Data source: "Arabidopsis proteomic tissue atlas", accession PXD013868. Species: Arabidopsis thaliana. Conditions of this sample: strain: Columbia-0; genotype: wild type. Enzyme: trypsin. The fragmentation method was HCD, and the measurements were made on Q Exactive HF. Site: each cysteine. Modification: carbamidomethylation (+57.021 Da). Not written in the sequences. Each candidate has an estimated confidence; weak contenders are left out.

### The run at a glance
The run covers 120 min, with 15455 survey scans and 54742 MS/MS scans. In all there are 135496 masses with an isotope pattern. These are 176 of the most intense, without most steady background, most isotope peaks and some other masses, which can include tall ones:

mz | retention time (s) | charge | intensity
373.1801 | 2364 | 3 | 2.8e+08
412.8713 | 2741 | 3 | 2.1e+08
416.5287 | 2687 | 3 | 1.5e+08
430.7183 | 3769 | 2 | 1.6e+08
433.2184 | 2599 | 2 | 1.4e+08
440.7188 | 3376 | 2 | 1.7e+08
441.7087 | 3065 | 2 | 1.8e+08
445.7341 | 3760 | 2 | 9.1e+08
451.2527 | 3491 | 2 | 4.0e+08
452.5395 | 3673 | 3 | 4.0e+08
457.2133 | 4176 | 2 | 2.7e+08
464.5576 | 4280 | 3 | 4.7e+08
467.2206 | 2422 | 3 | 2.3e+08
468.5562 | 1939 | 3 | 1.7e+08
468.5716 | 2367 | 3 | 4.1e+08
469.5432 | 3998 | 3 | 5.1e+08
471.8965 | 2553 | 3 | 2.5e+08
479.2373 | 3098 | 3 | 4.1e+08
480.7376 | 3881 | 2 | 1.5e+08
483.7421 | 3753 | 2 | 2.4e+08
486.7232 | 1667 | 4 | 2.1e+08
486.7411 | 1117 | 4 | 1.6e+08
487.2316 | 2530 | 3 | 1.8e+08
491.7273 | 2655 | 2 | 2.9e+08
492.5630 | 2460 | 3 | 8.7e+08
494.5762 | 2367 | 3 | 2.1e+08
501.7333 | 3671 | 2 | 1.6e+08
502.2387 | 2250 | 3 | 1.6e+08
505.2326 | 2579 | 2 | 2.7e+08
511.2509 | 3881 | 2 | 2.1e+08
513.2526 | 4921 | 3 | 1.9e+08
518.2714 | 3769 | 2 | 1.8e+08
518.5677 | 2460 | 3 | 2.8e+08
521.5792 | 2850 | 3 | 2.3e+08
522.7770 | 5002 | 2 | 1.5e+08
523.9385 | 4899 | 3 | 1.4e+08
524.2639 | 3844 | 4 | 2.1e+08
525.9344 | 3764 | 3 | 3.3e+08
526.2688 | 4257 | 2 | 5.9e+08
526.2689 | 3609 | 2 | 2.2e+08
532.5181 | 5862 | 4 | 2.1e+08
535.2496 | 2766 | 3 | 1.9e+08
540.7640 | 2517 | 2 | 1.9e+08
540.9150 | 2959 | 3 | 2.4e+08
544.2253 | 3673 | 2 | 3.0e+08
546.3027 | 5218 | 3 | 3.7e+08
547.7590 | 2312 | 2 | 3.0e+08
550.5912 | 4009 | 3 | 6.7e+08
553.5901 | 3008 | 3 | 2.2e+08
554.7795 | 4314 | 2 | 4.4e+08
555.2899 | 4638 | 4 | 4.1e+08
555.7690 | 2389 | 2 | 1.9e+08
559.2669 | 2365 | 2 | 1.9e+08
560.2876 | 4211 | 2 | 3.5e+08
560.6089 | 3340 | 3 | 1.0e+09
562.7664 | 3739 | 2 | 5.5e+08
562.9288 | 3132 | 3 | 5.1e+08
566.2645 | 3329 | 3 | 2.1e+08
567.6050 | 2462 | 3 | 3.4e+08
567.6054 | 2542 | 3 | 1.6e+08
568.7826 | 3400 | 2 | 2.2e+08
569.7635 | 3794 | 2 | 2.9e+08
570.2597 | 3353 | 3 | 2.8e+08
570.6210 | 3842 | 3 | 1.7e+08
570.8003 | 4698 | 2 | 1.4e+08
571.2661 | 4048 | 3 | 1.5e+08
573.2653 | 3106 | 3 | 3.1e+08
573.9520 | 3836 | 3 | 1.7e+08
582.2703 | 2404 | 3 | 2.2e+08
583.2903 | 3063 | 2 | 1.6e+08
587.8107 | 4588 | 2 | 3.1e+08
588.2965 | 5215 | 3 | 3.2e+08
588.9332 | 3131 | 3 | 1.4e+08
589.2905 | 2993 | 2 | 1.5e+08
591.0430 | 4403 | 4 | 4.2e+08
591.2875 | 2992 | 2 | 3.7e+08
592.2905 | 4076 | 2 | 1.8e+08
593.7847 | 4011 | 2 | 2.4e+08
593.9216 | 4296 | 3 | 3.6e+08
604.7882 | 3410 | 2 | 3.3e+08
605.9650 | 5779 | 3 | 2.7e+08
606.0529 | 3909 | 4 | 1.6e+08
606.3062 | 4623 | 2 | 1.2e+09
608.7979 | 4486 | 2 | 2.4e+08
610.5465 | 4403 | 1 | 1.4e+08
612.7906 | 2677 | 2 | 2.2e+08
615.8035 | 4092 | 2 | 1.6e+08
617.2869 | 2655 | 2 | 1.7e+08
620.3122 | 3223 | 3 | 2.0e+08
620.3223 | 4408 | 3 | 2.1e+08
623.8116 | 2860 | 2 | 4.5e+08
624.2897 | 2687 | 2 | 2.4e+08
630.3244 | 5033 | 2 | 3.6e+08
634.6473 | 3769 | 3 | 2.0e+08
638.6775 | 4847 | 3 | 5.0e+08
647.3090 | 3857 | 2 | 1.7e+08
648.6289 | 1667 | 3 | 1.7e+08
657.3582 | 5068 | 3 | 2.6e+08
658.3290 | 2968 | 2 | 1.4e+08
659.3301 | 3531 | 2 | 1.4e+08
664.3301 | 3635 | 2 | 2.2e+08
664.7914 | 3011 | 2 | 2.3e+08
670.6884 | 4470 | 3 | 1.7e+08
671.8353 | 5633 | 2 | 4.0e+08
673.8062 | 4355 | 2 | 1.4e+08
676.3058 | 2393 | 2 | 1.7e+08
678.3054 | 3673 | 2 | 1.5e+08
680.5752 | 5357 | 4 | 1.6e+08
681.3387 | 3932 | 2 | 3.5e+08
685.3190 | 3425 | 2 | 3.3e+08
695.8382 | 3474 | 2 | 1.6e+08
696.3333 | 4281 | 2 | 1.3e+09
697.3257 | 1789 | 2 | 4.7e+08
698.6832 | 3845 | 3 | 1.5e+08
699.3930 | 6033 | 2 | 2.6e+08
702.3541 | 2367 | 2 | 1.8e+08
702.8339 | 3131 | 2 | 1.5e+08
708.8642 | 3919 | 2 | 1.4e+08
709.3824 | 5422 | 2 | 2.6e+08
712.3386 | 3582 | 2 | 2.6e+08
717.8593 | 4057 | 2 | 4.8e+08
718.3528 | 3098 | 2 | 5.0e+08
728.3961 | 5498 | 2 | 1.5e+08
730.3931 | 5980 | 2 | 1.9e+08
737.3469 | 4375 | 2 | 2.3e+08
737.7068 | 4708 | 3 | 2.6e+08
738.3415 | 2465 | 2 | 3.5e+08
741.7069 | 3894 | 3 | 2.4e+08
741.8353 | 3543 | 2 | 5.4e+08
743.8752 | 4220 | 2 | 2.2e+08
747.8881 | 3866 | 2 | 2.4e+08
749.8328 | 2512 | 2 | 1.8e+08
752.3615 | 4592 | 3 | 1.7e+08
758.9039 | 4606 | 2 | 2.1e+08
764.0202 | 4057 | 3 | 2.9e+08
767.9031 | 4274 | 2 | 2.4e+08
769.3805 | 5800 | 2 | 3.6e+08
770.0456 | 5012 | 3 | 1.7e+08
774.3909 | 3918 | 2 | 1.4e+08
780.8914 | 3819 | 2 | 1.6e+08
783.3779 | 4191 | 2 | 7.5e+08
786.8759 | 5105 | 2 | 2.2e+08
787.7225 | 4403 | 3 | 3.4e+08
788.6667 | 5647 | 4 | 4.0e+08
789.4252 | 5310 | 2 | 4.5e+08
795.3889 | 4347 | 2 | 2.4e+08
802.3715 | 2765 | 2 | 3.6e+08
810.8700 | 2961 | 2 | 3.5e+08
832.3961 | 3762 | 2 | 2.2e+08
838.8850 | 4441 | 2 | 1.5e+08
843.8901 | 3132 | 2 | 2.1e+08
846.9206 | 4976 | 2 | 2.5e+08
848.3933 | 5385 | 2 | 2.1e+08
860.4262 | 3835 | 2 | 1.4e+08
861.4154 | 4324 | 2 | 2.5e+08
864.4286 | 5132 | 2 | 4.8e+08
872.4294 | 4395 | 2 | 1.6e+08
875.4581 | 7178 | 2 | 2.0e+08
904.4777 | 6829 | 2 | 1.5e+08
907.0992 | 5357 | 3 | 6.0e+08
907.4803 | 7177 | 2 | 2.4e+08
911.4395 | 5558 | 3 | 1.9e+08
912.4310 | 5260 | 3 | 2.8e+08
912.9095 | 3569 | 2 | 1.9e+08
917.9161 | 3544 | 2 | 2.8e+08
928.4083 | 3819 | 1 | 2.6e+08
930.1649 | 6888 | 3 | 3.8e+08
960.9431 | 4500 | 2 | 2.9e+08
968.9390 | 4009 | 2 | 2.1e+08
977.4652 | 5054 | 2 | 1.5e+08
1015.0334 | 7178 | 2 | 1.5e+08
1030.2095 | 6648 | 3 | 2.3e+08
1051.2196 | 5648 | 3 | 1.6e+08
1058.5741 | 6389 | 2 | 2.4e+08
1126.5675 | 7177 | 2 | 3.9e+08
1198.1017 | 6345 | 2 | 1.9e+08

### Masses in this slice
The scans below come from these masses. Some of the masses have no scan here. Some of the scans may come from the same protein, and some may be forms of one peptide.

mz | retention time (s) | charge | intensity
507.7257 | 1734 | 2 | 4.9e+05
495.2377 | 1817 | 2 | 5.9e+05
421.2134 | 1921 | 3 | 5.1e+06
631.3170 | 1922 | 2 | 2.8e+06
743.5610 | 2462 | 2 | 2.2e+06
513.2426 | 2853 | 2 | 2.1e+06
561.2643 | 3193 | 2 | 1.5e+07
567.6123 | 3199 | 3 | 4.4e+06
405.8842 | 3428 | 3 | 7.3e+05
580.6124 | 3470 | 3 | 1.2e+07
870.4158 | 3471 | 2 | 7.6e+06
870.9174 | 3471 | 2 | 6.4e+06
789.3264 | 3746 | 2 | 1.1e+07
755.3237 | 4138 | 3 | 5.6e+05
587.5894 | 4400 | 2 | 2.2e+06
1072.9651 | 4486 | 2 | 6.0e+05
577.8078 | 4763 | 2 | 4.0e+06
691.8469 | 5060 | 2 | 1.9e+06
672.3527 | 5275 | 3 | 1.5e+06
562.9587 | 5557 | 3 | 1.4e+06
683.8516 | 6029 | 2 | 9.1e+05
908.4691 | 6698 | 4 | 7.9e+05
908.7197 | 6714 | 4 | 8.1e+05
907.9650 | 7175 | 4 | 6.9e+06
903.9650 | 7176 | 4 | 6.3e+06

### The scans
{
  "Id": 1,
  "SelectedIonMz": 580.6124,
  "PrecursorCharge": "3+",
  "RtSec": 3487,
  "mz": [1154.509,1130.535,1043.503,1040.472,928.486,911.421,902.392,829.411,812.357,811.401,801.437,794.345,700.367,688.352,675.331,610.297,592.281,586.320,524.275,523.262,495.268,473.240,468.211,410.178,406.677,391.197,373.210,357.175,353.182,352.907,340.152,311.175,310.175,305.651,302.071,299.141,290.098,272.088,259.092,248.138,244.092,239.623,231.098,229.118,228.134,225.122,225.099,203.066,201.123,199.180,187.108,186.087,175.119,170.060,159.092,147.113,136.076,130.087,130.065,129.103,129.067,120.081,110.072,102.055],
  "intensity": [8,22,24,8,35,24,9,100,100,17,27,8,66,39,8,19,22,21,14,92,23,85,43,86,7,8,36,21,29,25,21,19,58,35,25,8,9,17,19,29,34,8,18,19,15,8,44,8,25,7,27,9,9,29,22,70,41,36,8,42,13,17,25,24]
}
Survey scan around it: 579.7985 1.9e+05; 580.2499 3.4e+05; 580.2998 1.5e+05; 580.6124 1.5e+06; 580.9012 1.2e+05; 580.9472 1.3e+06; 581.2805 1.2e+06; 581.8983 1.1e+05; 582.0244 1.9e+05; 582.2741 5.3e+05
Ion assignments: 829.411 y6 | 812.357 b8 | 523.262 b5 | 410.178 b4 | 473.240 y3 | 147.113 y1 | 700.367 y5 | 310.175 y2 | 225.099 b2 | 129.103 y1-18 | 136.076 imm Y | 130.087 y1-17 | 928.486 y7 | 305.651 b6^2 | 244.092 int(EN) | 201.123 int(IS) | 110.072 imm H | 911.421 b9 | 1043.503 y8 | 102.055 imm E | 495.268 a5 | 592.281 b6-18 | 1130.535 y9 | 357.175 int(ENI) | 586.320 y4 | 229.118 int(VE) | 610.297 b6 | 272.088 int(SSD-18) | 811.401 y6-18 | 228.134 int(NI) | 290.098 int(SSD) | 186.087 int(GQ) | 794.345 b8-18 | 1040.472 b10 | 203.066 int(SD) | 391.197 int(NIY) | 1154.509 b11 | 406.677 b8^2
Interpretation: SHGQISSDVENIYYK (secure)
Source protein: hypothetical protein (AT9943_LOCUS4850, A0A7G2E748)

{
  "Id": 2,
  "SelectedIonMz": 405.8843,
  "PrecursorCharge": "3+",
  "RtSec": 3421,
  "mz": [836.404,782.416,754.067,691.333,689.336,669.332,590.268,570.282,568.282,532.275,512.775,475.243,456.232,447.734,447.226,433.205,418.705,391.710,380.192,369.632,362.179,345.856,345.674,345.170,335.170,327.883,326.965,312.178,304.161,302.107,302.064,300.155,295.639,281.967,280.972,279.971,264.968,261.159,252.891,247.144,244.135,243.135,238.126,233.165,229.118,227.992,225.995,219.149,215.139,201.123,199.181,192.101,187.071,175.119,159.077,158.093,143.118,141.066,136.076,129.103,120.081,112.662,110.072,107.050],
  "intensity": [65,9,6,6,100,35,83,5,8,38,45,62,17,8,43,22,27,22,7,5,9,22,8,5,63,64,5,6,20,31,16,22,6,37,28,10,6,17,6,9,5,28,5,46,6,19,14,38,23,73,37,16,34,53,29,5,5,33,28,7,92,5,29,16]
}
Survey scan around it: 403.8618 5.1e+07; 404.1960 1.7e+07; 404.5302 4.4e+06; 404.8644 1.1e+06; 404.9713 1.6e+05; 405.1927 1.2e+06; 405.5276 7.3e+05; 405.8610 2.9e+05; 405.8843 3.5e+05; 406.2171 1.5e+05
Ion assignments: no ion series assigned
Interpretation: unassigned

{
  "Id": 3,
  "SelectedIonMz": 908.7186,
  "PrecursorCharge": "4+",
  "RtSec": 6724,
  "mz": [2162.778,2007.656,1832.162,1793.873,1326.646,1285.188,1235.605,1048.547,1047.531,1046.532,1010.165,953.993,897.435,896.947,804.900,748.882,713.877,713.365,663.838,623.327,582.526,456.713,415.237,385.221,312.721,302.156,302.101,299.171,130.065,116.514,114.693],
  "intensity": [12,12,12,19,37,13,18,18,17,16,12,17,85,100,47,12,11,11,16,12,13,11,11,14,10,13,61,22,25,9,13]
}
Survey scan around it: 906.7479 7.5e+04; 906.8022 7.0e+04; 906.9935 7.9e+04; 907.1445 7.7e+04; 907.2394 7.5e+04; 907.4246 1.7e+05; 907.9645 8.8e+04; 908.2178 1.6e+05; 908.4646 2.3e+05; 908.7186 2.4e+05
Ion assignments: 896.947 y16^2 | 804.900 y14^2 | 1326.646 b13 | 299.171 int(VAAG) | 1048.547 y30^3 | 1235.605 y11 | 663.838 b13^2 | 385.221 y3 | 302.156 b3 | 748.882 b15^2 | 415.237 b4 | 713.365 b14^2
Interpretation: AVMLADM(ox)AHISGLVAAGVIPSPFEYADVVTTTTHK at M+3 (probable)
Source protein: Serine hydroxymethyltransferase 2, mitochondrial (SHM2, Q94C74)

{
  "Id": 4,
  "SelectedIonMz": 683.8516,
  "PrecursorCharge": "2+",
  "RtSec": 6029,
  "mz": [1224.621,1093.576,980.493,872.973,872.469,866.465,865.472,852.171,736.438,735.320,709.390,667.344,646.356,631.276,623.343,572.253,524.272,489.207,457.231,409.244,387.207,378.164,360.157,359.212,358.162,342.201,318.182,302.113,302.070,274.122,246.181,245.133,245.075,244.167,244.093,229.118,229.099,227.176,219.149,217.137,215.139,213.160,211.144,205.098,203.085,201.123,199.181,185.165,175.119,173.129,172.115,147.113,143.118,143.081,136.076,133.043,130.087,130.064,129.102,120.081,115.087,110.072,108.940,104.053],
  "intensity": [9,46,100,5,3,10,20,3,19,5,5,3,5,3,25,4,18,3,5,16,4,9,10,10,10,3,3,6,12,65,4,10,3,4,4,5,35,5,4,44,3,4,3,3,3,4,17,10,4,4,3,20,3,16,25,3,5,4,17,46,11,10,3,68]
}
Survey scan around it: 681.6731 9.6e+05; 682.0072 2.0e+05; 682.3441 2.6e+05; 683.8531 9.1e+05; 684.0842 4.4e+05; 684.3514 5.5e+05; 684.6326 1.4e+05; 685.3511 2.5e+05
Ion assignments: 980.493 y8 | 104.053 imm M | 274.122 b3 | 1093.576 y9 | 217.137 int(MI-28) | 623.343 y5 | 136.076 imm Y | 147.113 y1 | 865.472 y7 | 524.272 y4 | 129.102 y1-18 | 409.244 y3 | 143.081 b2 | 115.087 a2 | 185.165 int(IV-28) | 245.133 int(MI) | 359.212 a4 | 358.162 int(IDE) | 360.157 int(MID) | 1224.621 y10 | 378.164 int(VDY) | 229.118 int(ID) | 130.087 y1-17 | 457.231 int(DEIV) | 387.207 b4 | 246.181 y2 | 201.123 int(ID-28) | 213.160 int(IV) | 203.085 int(AM) | 245.075 int(DE) | 342.201 int(EIV) | 631.276 b6
Interpretation: AAMIDEIVDYVK (secure)
Source protein: Transcription factor bHLH7 (BHLH7, Q93Y00) (or a close relative)

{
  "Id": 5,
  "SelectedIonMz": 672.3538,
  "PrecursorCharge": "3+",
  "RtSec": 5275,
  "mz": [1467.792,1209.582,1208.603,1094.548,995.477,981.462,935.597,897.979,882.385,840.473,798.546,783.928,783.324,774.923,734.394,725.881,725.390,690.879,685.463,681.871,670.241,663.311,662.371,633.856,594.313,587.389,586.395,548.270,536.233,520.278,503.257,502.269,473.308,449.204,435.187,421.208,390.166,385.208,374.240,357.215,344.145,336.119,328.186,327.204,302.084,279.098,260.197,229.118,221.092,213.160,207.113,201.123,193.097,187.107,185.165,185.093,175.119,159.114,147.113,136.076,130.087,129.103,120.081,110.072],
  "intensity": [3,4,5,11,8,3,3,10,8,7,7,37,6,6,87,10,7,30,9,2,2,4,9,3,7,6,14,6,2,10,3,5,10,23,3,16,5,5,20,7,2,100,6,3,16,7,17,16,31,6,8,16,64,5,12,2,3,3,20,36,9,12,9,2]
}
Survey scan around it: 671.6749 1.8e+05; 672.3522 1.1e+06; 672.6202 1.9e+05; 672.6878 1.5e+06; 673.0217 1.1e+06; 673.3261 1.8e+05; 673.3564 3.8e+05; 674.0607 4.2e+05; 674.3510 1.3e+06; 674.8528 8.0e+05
Ion assignments: 336.119 b3 | 734.394 y14^2 | 193.097 a2 | 783.928 y15^2 | 136.076 imm Y | 221.092 b2 | 690.879 y13^2 | 449.204 b4 | 374.240 y3 | 147.113 y1 | 260.197 y2 | 421.208 a4 | 229.118 int(DL) | 201.123 int(DL-28) | 586.395 y5 | 185.165 int(LV-28) | 129.103 y1-18 | 725.881 y14-17^2 | 473.308 y4 | 520.278 a5 | 897.979 y17^2 | 130.087 y1-17 | 685.463 y6 | 662.371 y12^2 | 279.098 int(YD) | 725.390 y14-18^2 | 840.473 y16^2 | 357.215 y3-17 | 798.546 y7 | 774.923 y15-18^2 | 213.160 int(LV) | 548.270 b5 | 328.186 int(DLV) | 187.107 int(VS) | 327.204 int(LVN) | 633.856 y11^2 | 1467.792 y14 | 935.597 y8 | 159.114 int(VS-28) | 110.072 imm H | 681.871 y13-18^2
Interpretation: GYDLVSGGTDN(deam)HLVLVNLK (probable)
Source protein: Serine hydroxymethyltransferase 2, mitochondrial (SHM2, Q94C74)

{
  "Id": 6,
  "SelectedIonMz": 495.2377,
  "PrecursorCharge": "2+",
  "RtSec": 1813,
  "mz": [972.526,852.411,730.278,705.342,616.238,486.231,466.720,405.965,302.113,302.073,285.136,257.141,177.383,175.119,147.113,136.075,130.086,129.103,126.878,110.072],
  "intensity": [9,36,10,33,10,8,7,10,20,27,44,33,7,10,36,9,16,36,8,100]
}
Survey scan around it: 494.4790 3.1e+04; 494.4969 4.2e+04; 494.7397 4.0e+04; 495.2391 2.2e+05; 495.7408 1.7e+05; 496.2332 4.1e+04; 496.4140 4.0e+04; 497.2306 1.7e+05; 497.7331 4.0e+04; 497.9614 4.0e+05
Ion assignments: 110.072 imm H | 285.136 b2 | 852.411 y7 | 147.113 y1 | 129.103 y1-18 | 257.141 a2 | 705.342 y6 | 130.086 y1-17 | 616.238 b5 | 730.278 b6 | 486.231 precursor-18^2
Interpretation: HFSEDNLK (secure)
Source protein: hypothetical protein (AT9943_LOCUS4850, A0A7G2E748)

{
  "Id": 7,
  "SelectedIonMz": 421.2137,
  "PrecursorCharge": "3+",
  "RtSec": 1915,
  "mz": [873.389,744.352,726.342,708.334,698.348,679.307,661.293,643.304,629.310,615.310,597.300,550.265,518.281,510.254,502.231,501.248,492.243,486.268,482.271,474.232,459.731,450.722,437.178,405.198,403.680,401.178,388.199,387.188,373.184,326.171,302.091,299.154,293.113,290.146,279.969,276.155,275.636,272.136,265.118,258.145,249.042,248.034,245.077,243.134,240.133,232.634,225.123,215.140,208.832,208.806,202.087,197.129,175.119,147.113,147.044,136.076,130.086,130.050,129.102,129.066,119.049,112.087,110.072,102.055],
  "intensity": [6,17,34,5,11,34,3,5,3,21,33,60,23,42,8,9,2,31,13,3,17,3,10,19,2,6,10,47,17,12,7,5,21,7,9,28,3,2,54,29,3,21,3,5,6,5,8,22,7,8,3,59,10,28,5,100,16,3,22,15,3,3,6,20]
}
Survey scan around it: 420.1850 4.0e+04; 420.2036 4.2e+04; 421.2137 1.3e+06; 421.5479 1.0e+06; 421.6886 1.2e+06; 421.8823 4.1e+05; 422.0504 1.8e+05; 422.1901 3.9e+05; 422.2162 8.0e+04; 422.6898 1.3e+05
Ion assignments: 387.188 y3-18 | 510.254 y8^2 | 726.342 b6-18 | 597.300 b5-18 | 486.268 int(ITRD) | 258.145 y2-18 | 276.155 y2 | 147.113 y1 | 518.281 y4 | 129.102 y1-18 | 215.140 a2 | 615.310 b5 | 102.055 a1 | 405.198 y3 | 373.184 int(TRD) | 459.731 y7^2 | 744.352 b6 | 130.086 y1-17 | 482.271 b4-18 | 326.171 b3-18 | 225.123 b2-18 | 401.178 int(RDE) | 243.134 b2 | 299.154 b5-18^2 | 112.087 imm R-17 | 245.077 int(DE) | 629.310 y5-18 | 450.722 y7-18^2 | 272.136 int(RD)
Interpretation: EITRDEIEEK (secure)
Source protein: Uncharacterized membrane protein At1g75140 (At1g75140, Q9FRK5)

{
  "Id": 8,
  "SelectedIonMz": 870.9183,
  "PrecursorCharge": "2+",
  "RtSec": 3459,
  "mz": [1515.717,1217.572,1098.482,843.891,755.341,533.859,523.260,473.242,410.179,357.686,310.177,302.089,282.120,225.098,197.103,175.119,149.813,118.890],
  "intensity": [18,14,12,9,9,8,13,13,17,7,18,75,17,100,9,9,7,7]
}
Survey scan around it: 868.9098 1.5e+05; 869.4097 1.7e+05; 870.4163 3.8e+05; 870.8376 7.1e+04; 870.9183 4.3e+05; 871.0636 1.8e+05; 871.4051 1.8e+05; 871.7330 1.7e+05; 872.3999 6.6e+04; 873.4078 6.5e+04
Ion assignments: 225.098 b2 | 310.177 y2 | 1515.717 y13 | 410.179 b4 | 282.120 b3 | 1217.572 y10 | 473.242 y3 | 523.260 b5 | 197.103 a2
Interpretation: SHGQISSDVENIYYK at M+1 (probable)
Source protein: hypothetical protein (AT9943_LOCUS4850, A0A7G2E748)

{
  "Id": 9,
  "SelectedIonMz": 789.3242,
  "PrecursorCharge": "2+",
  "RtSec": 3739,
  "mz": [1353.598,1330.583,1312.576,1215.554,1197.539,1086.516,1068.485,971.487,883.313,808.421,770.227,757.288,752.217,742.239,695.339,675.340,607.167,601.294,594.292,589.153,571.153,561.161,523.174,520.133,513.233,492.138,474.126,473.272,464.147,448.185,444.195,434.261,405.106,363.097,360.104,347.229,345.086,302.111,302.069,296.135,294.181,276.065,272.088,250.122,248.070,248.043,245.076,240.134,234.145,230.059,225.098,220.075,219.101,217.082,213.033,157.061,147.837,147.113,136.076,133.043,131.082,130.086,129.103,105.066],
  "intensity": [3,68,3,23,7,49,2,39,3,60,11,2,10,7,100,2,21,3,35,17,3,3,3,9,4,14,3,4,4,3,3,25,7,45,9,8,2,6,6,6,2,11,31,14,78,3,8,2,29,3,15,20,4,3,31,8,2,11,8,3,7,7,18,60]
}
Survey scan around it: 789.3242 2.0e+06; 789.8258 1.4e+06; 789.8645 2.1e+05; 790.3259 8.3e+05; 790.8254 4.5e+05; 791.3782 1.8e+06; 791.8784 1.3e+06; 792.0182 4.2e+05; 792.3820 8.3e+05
Ion assignments: 695.339 y6 | 248.070 b2 | 1330.583 y11 | 808.421 y7 | 1086.516 y9 | 363.097 b3 | 971.487 y8 | 594.292 y5 | 234.145 y2 | 434.261 y4 | 1215.554 y10 | 607.167 b5 | 220.075 a2 | 129.103 y1-18 | 589.153 b5-18 | 492.138 b4 | 276.065 int(CD) | 770.227 b6 | 147.113 y1 | 752.217 b6-18 | 360.104 int(DED) | 520.133 int(CDED) | 347.229 y3 | 136.076 imm Y | 245.076 int(DE) | 405.106 int(CDE) | 1197.539 y10-18 | 742.239 a6 | 130.086 y1-17 | 464.147 a4 | 883.313 b7 | 1312.576 y11-18 | 217.082 int(DE-28) | 448.185 int(CSLS) | 133.043 imm C(cam) | 474.126 b4-18 | 230.059 b2-18 | 345.086 b3-18
Interpretation: SCDEDYITCSLSK (secure)
Source protein: hypothetical protein (AT9943_LOCUS4850, A0A7G2E748)

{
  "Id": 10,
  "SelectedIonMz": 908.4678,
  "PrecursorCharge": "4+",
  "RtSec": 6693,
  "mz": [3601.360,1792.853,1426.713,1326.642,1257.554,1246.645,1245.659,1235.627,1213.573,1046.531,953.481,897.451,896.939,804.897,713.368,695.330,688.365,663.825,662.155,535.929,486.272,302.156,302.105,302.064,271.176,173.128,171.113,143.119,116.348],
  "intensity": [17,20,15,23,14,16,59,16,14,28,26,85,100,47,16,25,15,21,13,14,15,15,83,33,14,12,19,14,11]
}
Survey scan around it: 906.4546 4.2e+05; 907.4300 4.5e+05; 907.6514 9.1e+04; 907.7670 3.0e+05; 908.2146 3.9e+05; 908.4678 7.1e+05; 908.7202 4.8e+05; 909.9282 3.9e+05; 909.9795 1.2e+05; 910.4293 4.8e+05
Ion assignments: 896.939 y16^2 | 804.897 y14^2 | 953.481 y17^2 | 1326.642 b13 | 663.825 b13^2 | 1792.853 y16 | 171.113 b2 | 1235.627 y11 | 713.368 b14^2 | 688.365 y6 | 486.272 b5 | 302.156 b3 | 143.119 a2 | 1213.573 b12
Interpretation: AVMLADM(ox)AHISGLVAAGVIPSPFEYADVVTTTTHK at M+2 (probable); or AVM(ox)LADMAHISGLVAAGVIPSPFEYADVVTTTTHK at M+2 (outside chance)
Source protein: Serine hydroxymethyltransferase 2, mitochondrial (SHM2, Q94C74)

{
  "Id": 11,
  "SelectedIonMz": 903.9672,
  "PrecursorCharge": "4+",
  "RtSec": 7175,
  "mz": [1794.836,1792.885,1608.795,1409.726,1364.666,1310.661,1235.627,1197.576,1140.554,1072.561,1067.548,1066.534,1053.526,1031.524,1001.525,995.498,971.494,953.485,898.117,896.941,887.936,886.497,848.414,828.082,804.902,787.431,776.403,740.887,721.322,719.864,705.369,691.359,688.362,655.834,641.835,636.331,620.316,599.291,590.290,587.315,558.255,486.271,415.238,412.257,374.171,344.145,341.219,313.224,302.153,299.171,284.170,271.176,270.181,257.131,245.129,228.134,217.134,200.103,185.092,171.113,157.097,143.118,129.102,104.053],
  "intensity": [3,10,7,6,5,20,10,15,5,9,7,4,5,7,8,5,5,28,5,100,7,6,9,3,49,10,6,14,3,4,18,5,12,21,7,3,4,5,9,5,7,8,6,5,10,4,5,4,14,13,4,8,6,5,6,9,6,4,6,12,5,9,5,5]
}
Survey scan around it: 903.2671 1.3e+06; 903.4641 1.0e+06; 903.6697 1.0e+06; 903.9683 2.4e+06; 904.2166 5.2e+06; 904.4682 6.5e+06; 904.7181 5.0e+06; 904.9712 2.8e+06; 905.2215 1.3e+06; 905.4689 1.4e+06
Ion assignments: 896.941 y16^2 | 953.485 y17^2 | 655.834 b13^2 | 1310.661 b13 | 705.369 b14^2 | 1197.576 b12 | 302.153 b3 | 740.887 b15^2 | 299.171 int(VAAG) | 688.362 y6 | 171.113 b2 | 1235.627 y11 | 787.431 y7 | 374.171 int(PFE) | 1792.885 y16 | 228.134 int(AGV) | 1072.561 y10 | 143.118 a2 | 590.290 b12-18^2 | 848.414 y15^2 | 486.271 b5 | 1001.525 y9 | 1031.524 y19^2 | 558.255 int(PSPFE) | 887.936 y16-18^2 | 217.134 int(PF-28) | 776.403 b16^2 | 185.092 int(PS) | 245.129 int(PF) | 886.497 y8 | 1409.726 b14 | 270.181 int(GLV) | 415.238 b4 | 341.219 int(GLVA) | 157.097 int(GV) | 1053.526 b10 | 587.315 y5 | 599.291 b12^2 | 1140.554 b11 | 104.053 imm M | 1364.666 y12 | 129.102 y1-18 | 284.170 y2 | 200.103 int(AAG) | 721.322 int(PSPFEY)
Interpretation: AVMLADMAHISGLVAAGVIPSPFEYADVVTTTTHK (secure)
Source protein: Serine hydroxymethyltransferase 2, mitochondrial (SHM2, Q94C74)

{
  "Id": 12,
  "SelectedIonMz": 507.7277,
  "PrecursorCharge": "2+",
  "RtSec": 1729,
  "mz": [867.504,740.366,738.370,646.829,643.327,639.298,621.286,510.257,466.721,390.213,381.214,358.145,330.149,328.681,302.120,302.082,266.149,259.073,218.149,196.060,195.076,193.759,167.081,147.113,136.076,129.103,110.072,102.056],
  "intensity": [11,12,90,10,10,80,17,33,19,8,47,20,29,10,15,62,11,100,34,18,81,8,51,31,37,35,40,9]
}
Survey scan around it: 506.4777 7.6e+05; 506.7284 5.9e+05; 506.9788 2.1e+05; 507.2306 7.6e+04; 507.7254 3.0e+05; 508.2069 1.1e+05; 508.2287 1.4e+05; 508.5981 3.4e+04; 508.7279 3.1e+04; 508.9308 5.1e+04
Ion assignments: 259.073 b2-18 | 738.370 y6 | 639.298 y5 | 381.214 y3 | 136.076 imm Y | 129.103 y1-18 | 218.149 y2 | 510.257 y4 | 147.113 y1 | 358.145 b3-18 | 621.286 y5-18 | 102.056 a1
Interpretation: EM(ox)VEEYAK (secure)
Source protein: Serine hydroxymethyltransferase 2, mitochondrial (SHM2, Q94C74)

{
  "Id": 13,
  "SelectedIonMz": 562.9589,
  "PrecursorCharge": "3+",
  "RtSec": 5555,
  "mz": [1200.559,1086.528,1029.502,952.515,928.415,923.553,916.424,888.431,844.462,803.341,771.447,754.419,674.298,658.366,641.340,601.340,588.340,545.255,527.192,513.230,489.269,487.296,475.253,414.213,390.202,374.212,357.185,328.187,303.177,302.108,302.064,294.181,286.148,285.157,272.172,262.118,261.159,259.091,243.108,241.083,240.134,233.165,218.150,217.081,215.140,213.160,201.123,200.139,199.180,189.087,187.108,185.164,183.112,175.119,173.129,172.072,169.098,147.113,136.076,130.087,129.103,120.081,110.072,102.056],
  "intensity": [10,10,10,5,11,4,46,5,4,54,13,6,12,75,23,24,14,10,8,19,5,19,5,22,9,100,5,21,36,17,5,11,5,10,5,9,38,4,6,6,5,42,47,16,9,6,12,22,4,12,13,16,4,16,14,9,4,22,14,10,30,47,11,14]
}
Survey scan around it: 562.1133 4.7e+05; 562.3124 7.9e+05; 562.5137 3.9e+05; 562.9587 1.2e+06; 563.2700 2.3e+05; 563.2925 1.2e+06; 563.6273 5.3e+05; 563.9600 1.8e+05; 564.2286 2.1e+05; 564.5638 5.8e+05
Ion assignments: 374.212 y4 | 658.366 y7 | 803.341 b6 | 916.424 b7 | 303.177 y3 | 601.340 y6 | 641.340 y7-17 | 414.213 b3 | 487.296 y5 | 175.119 y1 | 136.076 imm Y | 102.056 imm E | 771.447 y8 | 674.298 b5 | 110.072 imm H | 1200.559 b10 | 1029.502 b8 | 545.255 b4 | 285.157 int(LGN) | 1086.528 b9 | 172.072 int(GN) | 527.192 int(HMEE) | 241.083 int(EE-18) | 754.419 y8-17 | 888.431 a7 | 286.148 y3-17 | 357.185 y4-17 | 259.091 int(EE)
Interpretation: YIHMEEILGNIAGAR (secure)
Source protein: Cell cycle control crn (Crooked neck) protein-like (Q8GTX9)

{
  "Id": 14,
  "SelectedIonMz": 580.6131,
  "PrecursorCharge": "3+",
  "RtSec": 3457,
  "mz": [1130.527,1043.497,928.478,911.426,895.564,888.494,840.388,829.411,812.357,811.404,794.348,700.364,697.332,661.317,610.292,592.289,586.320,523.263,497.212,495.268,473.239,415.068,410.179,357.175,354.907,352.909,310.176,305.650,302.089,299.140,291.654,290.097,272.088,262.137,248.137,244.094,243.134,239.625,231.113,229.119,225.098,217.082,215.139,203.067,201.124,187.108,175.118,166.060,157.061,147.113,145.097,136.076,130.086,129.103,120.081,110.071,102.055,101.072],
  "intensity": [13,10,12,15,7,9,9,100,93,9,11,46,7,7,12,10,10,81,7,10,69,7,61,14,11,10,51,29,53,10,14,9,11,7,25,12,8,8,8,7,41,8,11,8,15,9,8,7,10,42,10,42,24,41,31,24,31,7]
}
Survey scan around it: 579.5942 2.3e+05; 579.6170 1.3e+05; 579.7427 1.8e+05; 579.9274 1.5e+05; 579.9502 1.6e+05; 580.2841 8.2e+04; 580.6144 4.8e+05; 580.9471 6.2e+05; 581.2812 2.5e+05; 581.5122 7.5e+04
The same precursor as scan 1. Recurring here: that scan's y2, y3, y4, y5, y6, y7, y8 and y9.
Ion assignments: 829.411 y6 | 812.357 b8 | 523.263 b5 | 473.239 y3 | 410.179 b4 | 310.176 y2 | 700.364 y5 | 136.076 imm Y | 147.113 y1 | 129.103 y1-18 | 225.098 b2 | 102.055 imm E | 305.650 b6^2 | 130.086 y1-17 | 110.071 imm H | 911.426 b9 | 201.124 int(IS) | 357.175 int(ENI) | 1130.527 y9 | 610.292 b6 | 244.094 int(EN) | 928.478 y7 | 794.348 b8-18 | 272.088 int(SSD-18) | 586.320 y4 | 1043.497 y8 | 495.268 a5 | 592.289 b6-18 | 811.404 y6-18 | 290.097 int(SSD) | 203.067 int(SD) | 229.119 int(VE) | 697.332 b7 | 101.072 imm Q | 262.137 b5^2
Interpretation: SHGQISSDVENIYYK (secure)
Source protein: hypothetical protein (AT9943_LOCUS4850, A0A7G2E748)

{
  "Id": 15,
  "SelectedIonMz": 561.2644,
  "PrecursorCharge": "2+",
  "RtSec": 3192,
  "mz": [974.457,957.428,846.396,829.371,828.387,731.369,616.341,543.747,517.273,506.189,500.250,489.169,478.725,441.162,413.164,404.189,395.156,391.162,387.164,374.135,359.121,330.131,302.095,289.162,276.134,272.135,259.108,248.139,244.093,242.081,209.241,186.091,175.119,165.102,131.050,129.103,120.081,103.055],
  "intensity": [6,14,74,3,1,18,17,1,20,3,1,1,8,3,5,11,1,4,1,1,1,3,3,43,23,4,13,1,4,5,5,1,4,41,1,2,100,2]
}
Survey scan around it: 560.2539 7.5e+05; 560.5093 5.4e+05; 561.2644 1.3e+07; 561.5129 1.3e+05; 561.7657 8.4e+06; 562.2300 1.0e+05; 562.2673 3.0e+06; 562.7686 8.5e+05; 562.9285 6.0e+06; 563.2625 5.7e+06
Ion assignments: 120.081 imm F | 846.396 y7 | 289.162 y2 | 276.134 b2 | 517.273 y4 | 731.369 y6 | 616.341 y5 | 957.428 y8-17 | 259.108 b2-17 | 404.189 y3 | 478.725 y8-18^2 | 974.457 y8 | 391.162 b3 | 244.093 int(QD) | 175.119 y1 | 272.135 y2-17 | 506.189 b4 | 330.131 int(DDV) | 829.371 y7-17 | 374.135 b3-17 | 387.164 y3-17 | 248.139 a2 | 828.387 y7-18 | 359.121 int(QDD) | 500.250 y4-17
Interpretation: FQDDVLDNR (secure)
Source protein: Transcription factor bHLH7 (BHLH7, Q93Y00)

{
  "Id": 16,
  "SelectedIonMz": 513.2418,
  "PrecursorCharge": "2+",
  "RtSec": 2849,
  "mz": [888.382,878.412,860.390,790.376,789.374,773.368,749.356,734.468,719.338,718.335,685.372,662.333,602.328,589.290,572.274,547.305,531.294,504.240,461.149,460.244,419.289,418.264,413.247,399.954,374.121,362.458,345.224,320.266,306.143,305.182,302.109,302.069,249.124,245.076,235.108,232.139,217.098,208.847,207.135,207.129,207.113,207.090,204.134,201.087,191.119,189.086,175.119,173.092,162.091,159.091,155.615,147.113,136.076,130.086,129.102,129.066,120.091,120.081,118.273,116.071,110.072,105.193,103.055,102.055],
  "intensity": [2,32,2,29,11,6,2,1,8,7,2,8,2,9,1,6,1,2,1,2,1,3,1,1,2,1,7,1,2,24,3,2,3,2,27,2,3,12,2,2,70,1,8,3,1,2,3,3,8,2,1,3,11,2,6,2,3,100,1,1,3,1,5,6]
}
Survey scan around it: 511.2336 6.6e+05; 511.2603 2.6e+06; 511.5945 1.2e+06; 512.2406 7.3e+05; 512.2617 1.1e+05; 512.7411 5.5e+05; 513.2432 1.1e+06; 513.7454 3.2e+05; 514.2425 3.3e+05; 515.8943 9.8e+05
Ion assignments: 120.081 imm F | 207.113 a2 | 878.412 y8 | 235.108 b2 | 305.182 y3 | 662.333 y6 | 204.134 y2 | 547.305 y5 | 102.055 imm E | 129.102 y1-18 | 773.368 y7-18 | 418.264 y4 | 147.113 y1 | 217.098 b2-18 | 130.086 y1-17 | 374.121 int(EDE) | 245.076 int(ED) | 860.390 y8-18 | 504.240 precursor-18^2 | 461.149 int(SEDE)
Interpretation: FSEDEITGK (secure)
Source protein: Serine/threonine-protein kinase ZRK1 (ZRK1, Q9SVY5)
Likely interfering peptide: SFAEEDIGR, 2+, precursor 512.24. Ions: 175.119 y1 | 232.139 y2 | 306.143 b3 | 345.224 y3 | 589.290 y5 | 718.335 y6 | 789.374 y7

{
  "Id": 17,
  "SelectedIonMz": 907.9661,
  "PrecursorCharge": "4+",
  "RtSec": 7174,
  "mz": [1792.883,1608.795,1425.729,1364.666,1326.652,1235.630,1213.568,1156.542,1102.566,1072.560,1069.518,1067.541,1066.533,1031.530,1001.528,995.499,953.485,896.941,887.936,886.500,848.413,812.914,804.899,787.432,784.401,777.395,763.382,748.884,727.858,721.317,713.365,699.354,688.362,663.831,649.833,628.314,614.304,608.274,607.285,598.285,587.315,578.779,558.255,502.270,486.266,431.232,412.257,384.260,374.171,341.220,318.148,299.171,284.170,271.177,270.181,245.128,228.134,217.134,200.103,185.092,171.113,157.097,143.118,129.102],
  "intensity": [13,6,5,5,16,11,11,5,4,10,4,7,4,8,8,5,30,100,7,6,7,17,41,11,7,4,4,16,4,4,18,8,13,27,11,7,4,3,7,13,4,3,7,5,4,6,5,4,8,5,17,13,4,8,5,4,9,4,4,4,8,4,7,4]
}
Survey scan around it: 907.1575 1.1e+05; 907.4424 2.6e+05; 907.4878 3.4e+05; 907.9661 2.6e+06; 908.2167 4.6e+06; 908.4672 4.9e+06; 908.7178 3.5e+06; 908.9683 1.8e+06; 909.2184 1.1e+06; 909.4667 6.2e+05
Relative to scan 11, this peptide measures about 16.00 Da heavier. Recurring here: that scan's y10, y11, y12, y15^2, y16, y16^2, y17^2 and y19^2. Shifted by that mass: scan 11's b3 to 318.148, b4 to 431.232, b5 to 502.270, b10 to 1069.518, b11 to 1156.542.
Ion assignments: 896.941 y16^2 | 804.899 y14^2 | 953.485 y17^2 | 663.831 b13^2 | 713.365 b14^2 | 318.148 b3 | 812.914 b17^2 | 1326.652 b13 | 748.884 b15^2 | 688.362 y6 | 299.171 int(VAAG) | 1792.883 y16 | 1213.568 b12 | 1235.630 y11 | 787.432 y7 | 1072.560 y10 | 228.134 int(AGV) | 171.113 b2 | 1001.528 y9 | 374.171 int(PFE) | 1031.530 y19^2 | 887.936 y16-18^2 | 848.413 y15^2 | 784.401 b16^2 | 143.118 a2 | 558.255 int(PSPFE) | 607.285 b12^2 | 886.500 y8 | 1608.795 y14 | 431.232 b4 | 502.270 b5 | 1156.542 b11 | 341.220 int(GLVA) | 1364.666 y12 | 1425.729 b14 | 270.181 int(GLV) | 185.092 int(PS) | 587.315 y5 | 157.097 int(GV) | 721.317 int(PSPFEY) | 217.134 int(PF-28) | 284.170 y2 | 486.266 y4 | 245.128 int(PF) | 1069.518 b10 | 129.102 y1-18 | 1102.566 y21^2 | 200.103 int(AAG) | 578.779 b11^2 | 608.274 int(PFEYA)
Interpretation: AVM(ox)LADMAHISGLVAAGVIPSPFEYADVVTTTTHK (secure)
Source protein: Serine hydroxymethyltransferase 2, mitochondrial (SHM2, Q94C74)

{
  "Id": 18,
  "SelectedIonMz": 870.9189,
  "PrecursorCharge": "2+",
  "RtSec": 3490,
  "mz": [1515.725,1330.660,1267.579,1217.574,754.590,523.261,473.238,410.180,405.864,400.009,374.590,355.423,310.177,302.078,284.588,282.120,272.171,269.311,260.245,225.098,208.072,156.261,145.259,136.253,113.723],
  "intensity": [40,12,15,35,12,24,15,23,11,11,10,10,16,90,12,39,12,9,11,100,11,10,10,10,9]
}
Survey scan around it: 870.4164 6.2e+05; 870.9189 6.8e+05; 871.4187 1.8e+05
Ion assignments: 225.098 b2 | 1515.725 y13 | 282.120 b3 | 1217.574 y10 | 523.261 b5 | 410.180 b4 | 310.177 y2 | 473.238 y3 | 1267.579 b12 | 1330.660 y11
Interpretation: SHGQISSDVENIYYK at M+1 (probable)
Source protein: hypothetical protein (AT9943_LOCUS4850, A0A7G2E748)

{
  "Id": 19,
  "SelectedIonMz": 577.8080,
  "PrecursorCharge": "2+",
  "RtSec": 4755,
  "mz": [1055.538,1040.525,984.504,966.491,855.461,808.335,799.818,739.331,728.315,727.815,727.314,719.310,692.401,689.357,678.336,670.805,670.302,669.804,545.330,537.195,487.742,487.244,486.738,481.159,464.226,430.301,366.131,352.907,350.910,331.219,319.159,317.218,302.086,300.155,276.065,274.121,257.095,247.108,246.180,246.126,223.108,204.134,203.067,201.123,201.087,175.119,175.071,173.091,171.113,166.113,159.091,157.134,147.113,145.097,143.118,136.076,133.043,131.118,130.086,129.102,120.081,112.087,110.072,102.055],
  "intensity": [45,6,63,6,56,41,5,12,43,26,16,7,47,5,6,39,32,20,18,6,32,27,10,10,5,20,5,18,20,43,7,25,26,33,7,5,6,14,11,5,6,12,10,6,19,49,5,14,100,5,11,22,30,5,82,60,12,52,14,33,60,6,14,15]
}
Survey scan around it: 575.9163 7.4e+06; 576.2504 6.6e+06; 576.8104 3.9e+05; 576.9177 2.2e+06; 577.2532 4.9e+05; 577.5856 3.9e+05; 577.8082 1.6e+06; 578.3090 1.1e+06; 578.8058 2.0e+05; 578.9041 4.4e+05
Ion assignments: 171.113 b2 | 143.118 a2 | 984.504 y8 | 136.076 imm Y | 120.081 imm F | 855.461 y7 | 692.401 y6 | 1055.538 y9 | 129.102 y1-18 | 300.155 b3 | 147.113 y1 | 317.218 y3 | 430.301 y4 | 201.087 int(AE) | 545.330 y5 | 102.055 imm E | 173.091 int(AE-28) | 130.086 y1-17 | 246.180 y2 | 966.491 y8-18
Interpretation: VAEYFDLAVK (secure)
Source protein: Serine hydroxymethyltransferase 2, mitochondrial (SHM2, Q94C74)

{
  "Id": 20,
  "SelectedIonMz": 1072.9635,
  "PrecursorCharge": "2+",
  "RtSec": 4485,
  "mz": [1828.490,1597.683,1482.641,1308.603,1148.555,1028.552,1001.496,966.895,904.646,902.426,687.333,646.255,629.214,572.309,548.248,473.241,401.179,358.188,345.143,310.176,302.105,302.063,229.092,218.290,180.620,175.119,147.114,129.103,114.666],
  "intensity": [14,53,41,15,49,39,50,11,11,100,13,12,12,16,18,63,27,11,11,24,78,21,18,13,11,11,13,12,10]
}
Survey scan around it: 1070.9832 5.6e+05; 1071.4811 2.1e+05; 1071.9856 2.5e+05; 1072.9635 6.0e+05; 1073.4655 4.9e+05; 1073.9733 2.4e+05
Ion assignments: 902.426 y7 | 473.241 y3 | 1597.683 y13 | 1001.496 y8 | 1148.555 y9 | 1482.641 y12 | 401.179 b4 | 310.176 y2 | 548.248 b5 | 229.092 int(NN) | 572.309 y4 | 1308.603 y10 | 147.114 y1 | 687.333 y5 | 129.103 y1-18 | 646.255 b6-17
Interpretation: ATNNFDSSCFVSQDVYYK (secure)
Source protein: Serine/threonine-protein kinase ZRK1 (ZRK1, Q9SVY5)

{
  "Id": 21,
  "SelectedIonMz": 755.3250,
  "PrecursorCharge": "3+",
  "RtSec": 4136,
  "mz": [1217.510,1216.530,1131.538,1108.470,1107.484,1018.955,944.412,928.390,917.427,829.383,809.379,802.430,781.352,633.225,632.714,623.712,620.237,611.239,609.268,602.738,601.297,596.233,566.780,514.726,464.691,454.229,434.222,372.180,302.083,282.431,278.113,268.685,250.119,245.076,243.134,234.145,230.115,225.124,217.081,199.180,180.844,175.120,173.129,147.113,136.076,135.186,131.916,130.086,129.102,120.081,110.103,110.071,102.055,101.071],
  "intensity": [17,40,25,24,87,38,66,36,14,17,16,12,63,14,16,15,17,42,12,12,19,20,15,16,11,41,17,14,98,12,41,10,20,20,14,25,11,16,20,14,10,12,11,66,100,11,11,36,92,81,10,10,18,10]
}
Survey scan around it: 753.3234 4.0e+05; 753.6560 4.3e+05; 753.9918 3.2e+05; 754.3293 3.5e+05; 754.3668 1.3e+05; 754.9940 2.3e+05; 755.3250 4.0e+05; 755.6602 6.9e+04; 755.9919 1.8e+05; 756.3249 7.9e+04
Ion assignments: 136.076 imm Y | 129.102 y1-18 | 1107.484 y9 | 120.081 imm F | 944.412 y8 | 147.113 y1 | 781.352 b6 | 454.229 y4 | 130.086 y1-17 | 928.390 b7 | 234.145 y2 | 245.076 int(DE) | 217.081 int(DE-28) | 601.297 y5 | 102.055 imm E | 829.383 y7 | 609.268 y10-18^2 | 230.115 int(TQ) | 101.071 imm Q
Interpretation: KFNDEFM(ox)TQYDNNFGYSK (secure)
Source protein: Glutamate--glyoxylate aminotransferase 1 (GGAT1, Q9LR30)

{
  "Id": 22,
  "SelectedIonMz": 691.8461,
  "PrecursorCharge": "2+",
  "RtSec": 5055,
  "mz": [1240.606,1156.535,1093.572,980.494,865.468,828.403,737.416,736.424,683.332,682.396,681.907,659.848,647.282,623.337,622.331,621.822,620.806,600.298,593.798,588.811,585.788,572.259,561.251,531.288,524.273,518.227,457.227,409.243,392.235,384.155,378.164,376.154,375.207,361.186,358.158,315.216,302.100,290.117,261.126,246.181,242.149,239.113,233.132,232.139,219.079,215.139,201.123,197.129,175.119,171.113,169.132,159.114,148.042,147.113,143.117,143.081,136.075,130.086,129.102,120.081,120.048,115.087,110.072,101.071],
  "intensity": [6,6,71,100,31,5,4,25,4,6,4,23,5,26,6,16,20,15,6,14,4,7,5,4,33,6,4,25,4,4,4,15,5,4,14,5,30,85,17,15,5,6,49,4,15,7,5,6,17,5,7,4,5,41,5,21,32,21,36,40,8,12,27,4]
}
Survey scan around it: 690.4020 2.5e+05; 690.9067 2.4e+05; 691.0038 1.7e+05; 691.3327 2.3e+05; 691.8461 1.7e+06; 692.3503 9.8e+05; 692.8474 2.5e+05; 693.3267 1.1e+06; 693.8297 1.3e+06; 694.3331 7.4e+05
Relative to scan 4, the neutral mass is about 15.99 Da heavier. Shared peaks include scan 4's y1, y2, y3, y4, y5, y7, y8 and y9. Shifted by that mass: that scan's b3 to 290.117, y10 to 1240.606.
Ion assignments: 980.494 y8 | 290.117 b3 | 1093.572 y9 | 233.132 int(M(ox)I-28) | 147.113 y1 | 129.102 y1-18 | 524.273 y4 | 136.075 imm Y | 865.468 y7 | 623.337 y5 | 736.424 y6 | 409.243 y3 | 659.848 precursor-64^2 | 143.081 b2 | 130.086 y1-17 | 620.806 y10^2 | 261.126 int(M(ox)I) | 219.079 int(AM(ox)) | 246.181 y2 | 376.154 int(M(ox)ID) | 588.811 y10-64^2 | 358.158 int(IDE) | 115.087 a2 | 1240.606 y10 | 518.227 b5 | 457.227 int(DEIV) | 378.164 int(VDY) | 683.332 precursor-17^2
Interpretation: AAM(ox)IDEIVDYVK (secure)
Source protein: Transcription factor bHLH7 (BHLH7, Q93Y00) (or a close relative)

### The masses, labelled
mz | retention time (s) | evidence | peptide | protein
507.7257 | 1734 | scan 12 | EM(ox)VEEYAK | SHM2
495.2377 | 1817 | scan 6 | HFSEDNLK | hypothetical protein (A0A7G2E748)
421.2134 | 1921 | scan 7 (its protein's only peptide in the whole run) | EITRDEIEEK | At1g75140 (rests on one peptide)
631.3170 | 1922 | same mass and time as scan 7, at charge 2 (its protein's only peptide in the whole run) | EITRDEIEEK | At1g75140 (rests on one peptide)
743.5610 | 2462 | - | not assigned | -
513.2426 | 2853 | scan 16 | FSEDEITGK | ZRK1
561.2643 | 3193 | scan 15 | FQDDVLDNR | BHLH7
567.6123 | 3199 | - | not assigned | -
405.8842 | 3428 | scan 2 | not assigned | -
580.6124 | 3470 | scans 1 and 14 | SHGQISSDVENIYYK | hypothetical protein (A0A7G2E748)
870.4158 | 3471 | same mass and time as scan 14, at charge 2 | SHGQISSDVENIYYK | hypothetical protein (A0A7G2E748)
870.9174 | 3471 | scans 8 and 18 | SHGQISSDVENIYYK at M+1 | hypothetical protein (A0A7G2E748)
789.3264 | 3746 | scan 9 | SCDEDYITCSLSK | hypothetical protein (A0A7G2E748)
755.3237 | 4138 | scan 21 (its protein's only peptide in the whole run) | KFNDEFM(ox)TQYDNNFGYSK | GGAT1 (rests on one peptide)
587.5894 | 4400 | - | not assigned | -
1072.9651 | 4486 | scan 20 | ATNNFDSSCFVSQDVYYK | ZRK1
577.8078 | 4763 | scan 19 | VAEYFDLAVK | SHM2
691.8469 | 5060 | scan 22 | AAM(ox)IDEIVDYVK | BHLH7 (or a close relative)
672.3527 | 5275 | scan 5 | GYDLVSGGTDN(deam)HLVLVNLK | SHM2
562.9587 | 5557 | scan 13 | YIHMEEILGNIAGAR | Cell cycle control crn (Crooked neck) protein-like (Q8GTX9)
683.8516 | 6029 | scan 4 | AAMIDEIVDYVK | BHLH7 (or a close relative)
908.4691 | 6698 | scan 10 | AVMLADM(ox)AHISGLVAAGVIPSPFEYADVVTTTTHK at M+2 (site uncertain) | SHM2
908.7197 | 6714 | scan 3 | AVMLADM(ox)AHISGLVAAGVIPSPFEYADVVTTTTHK at M+3 | SHM2
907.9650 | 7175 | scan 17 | AVM(ox)LADMAHISGLVAAGVIPSPFEYADVVTTTTHK | SHM2
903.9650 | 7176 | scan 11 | AVMLADMAHISGLVAAGVIPSPFEYADVVTTTTHK | SHM2

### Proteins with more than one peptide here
- Scans 1, 6, 8, 9, 14 and 18: 3 peptides of hypothetical protein (AT9943_LOCUS4850, A0A7G2E748). These scans cover residues 161-175, 379-386 and 1068-1080 of its 1450 residues.
- Scans 3, 5, 10, 11, 12, 17 and 19: 4 peptides of Serine hydroxymethyltransferase 2, mitochondrial (SHM2, Q94C74). These scans cover residues 252-286, 374-392, 449-458 and 494-501 of its 517 residues.
- Scans 4, 15 and 22: 2 peptides of Transcription factor bHLH7 (BHLH7, Q93Y00). These scans cover residues 105-113 and 186-197 of its 302 residues. 1 of the peptides could also come from a close relative.
- Scans 16 and 20: 2 peptides of Serine/threonine-protein kinase ZRK1 (ZRK1, Q9SVY5). These scans cover residues 56-73 and 89-97 of its 351 residues.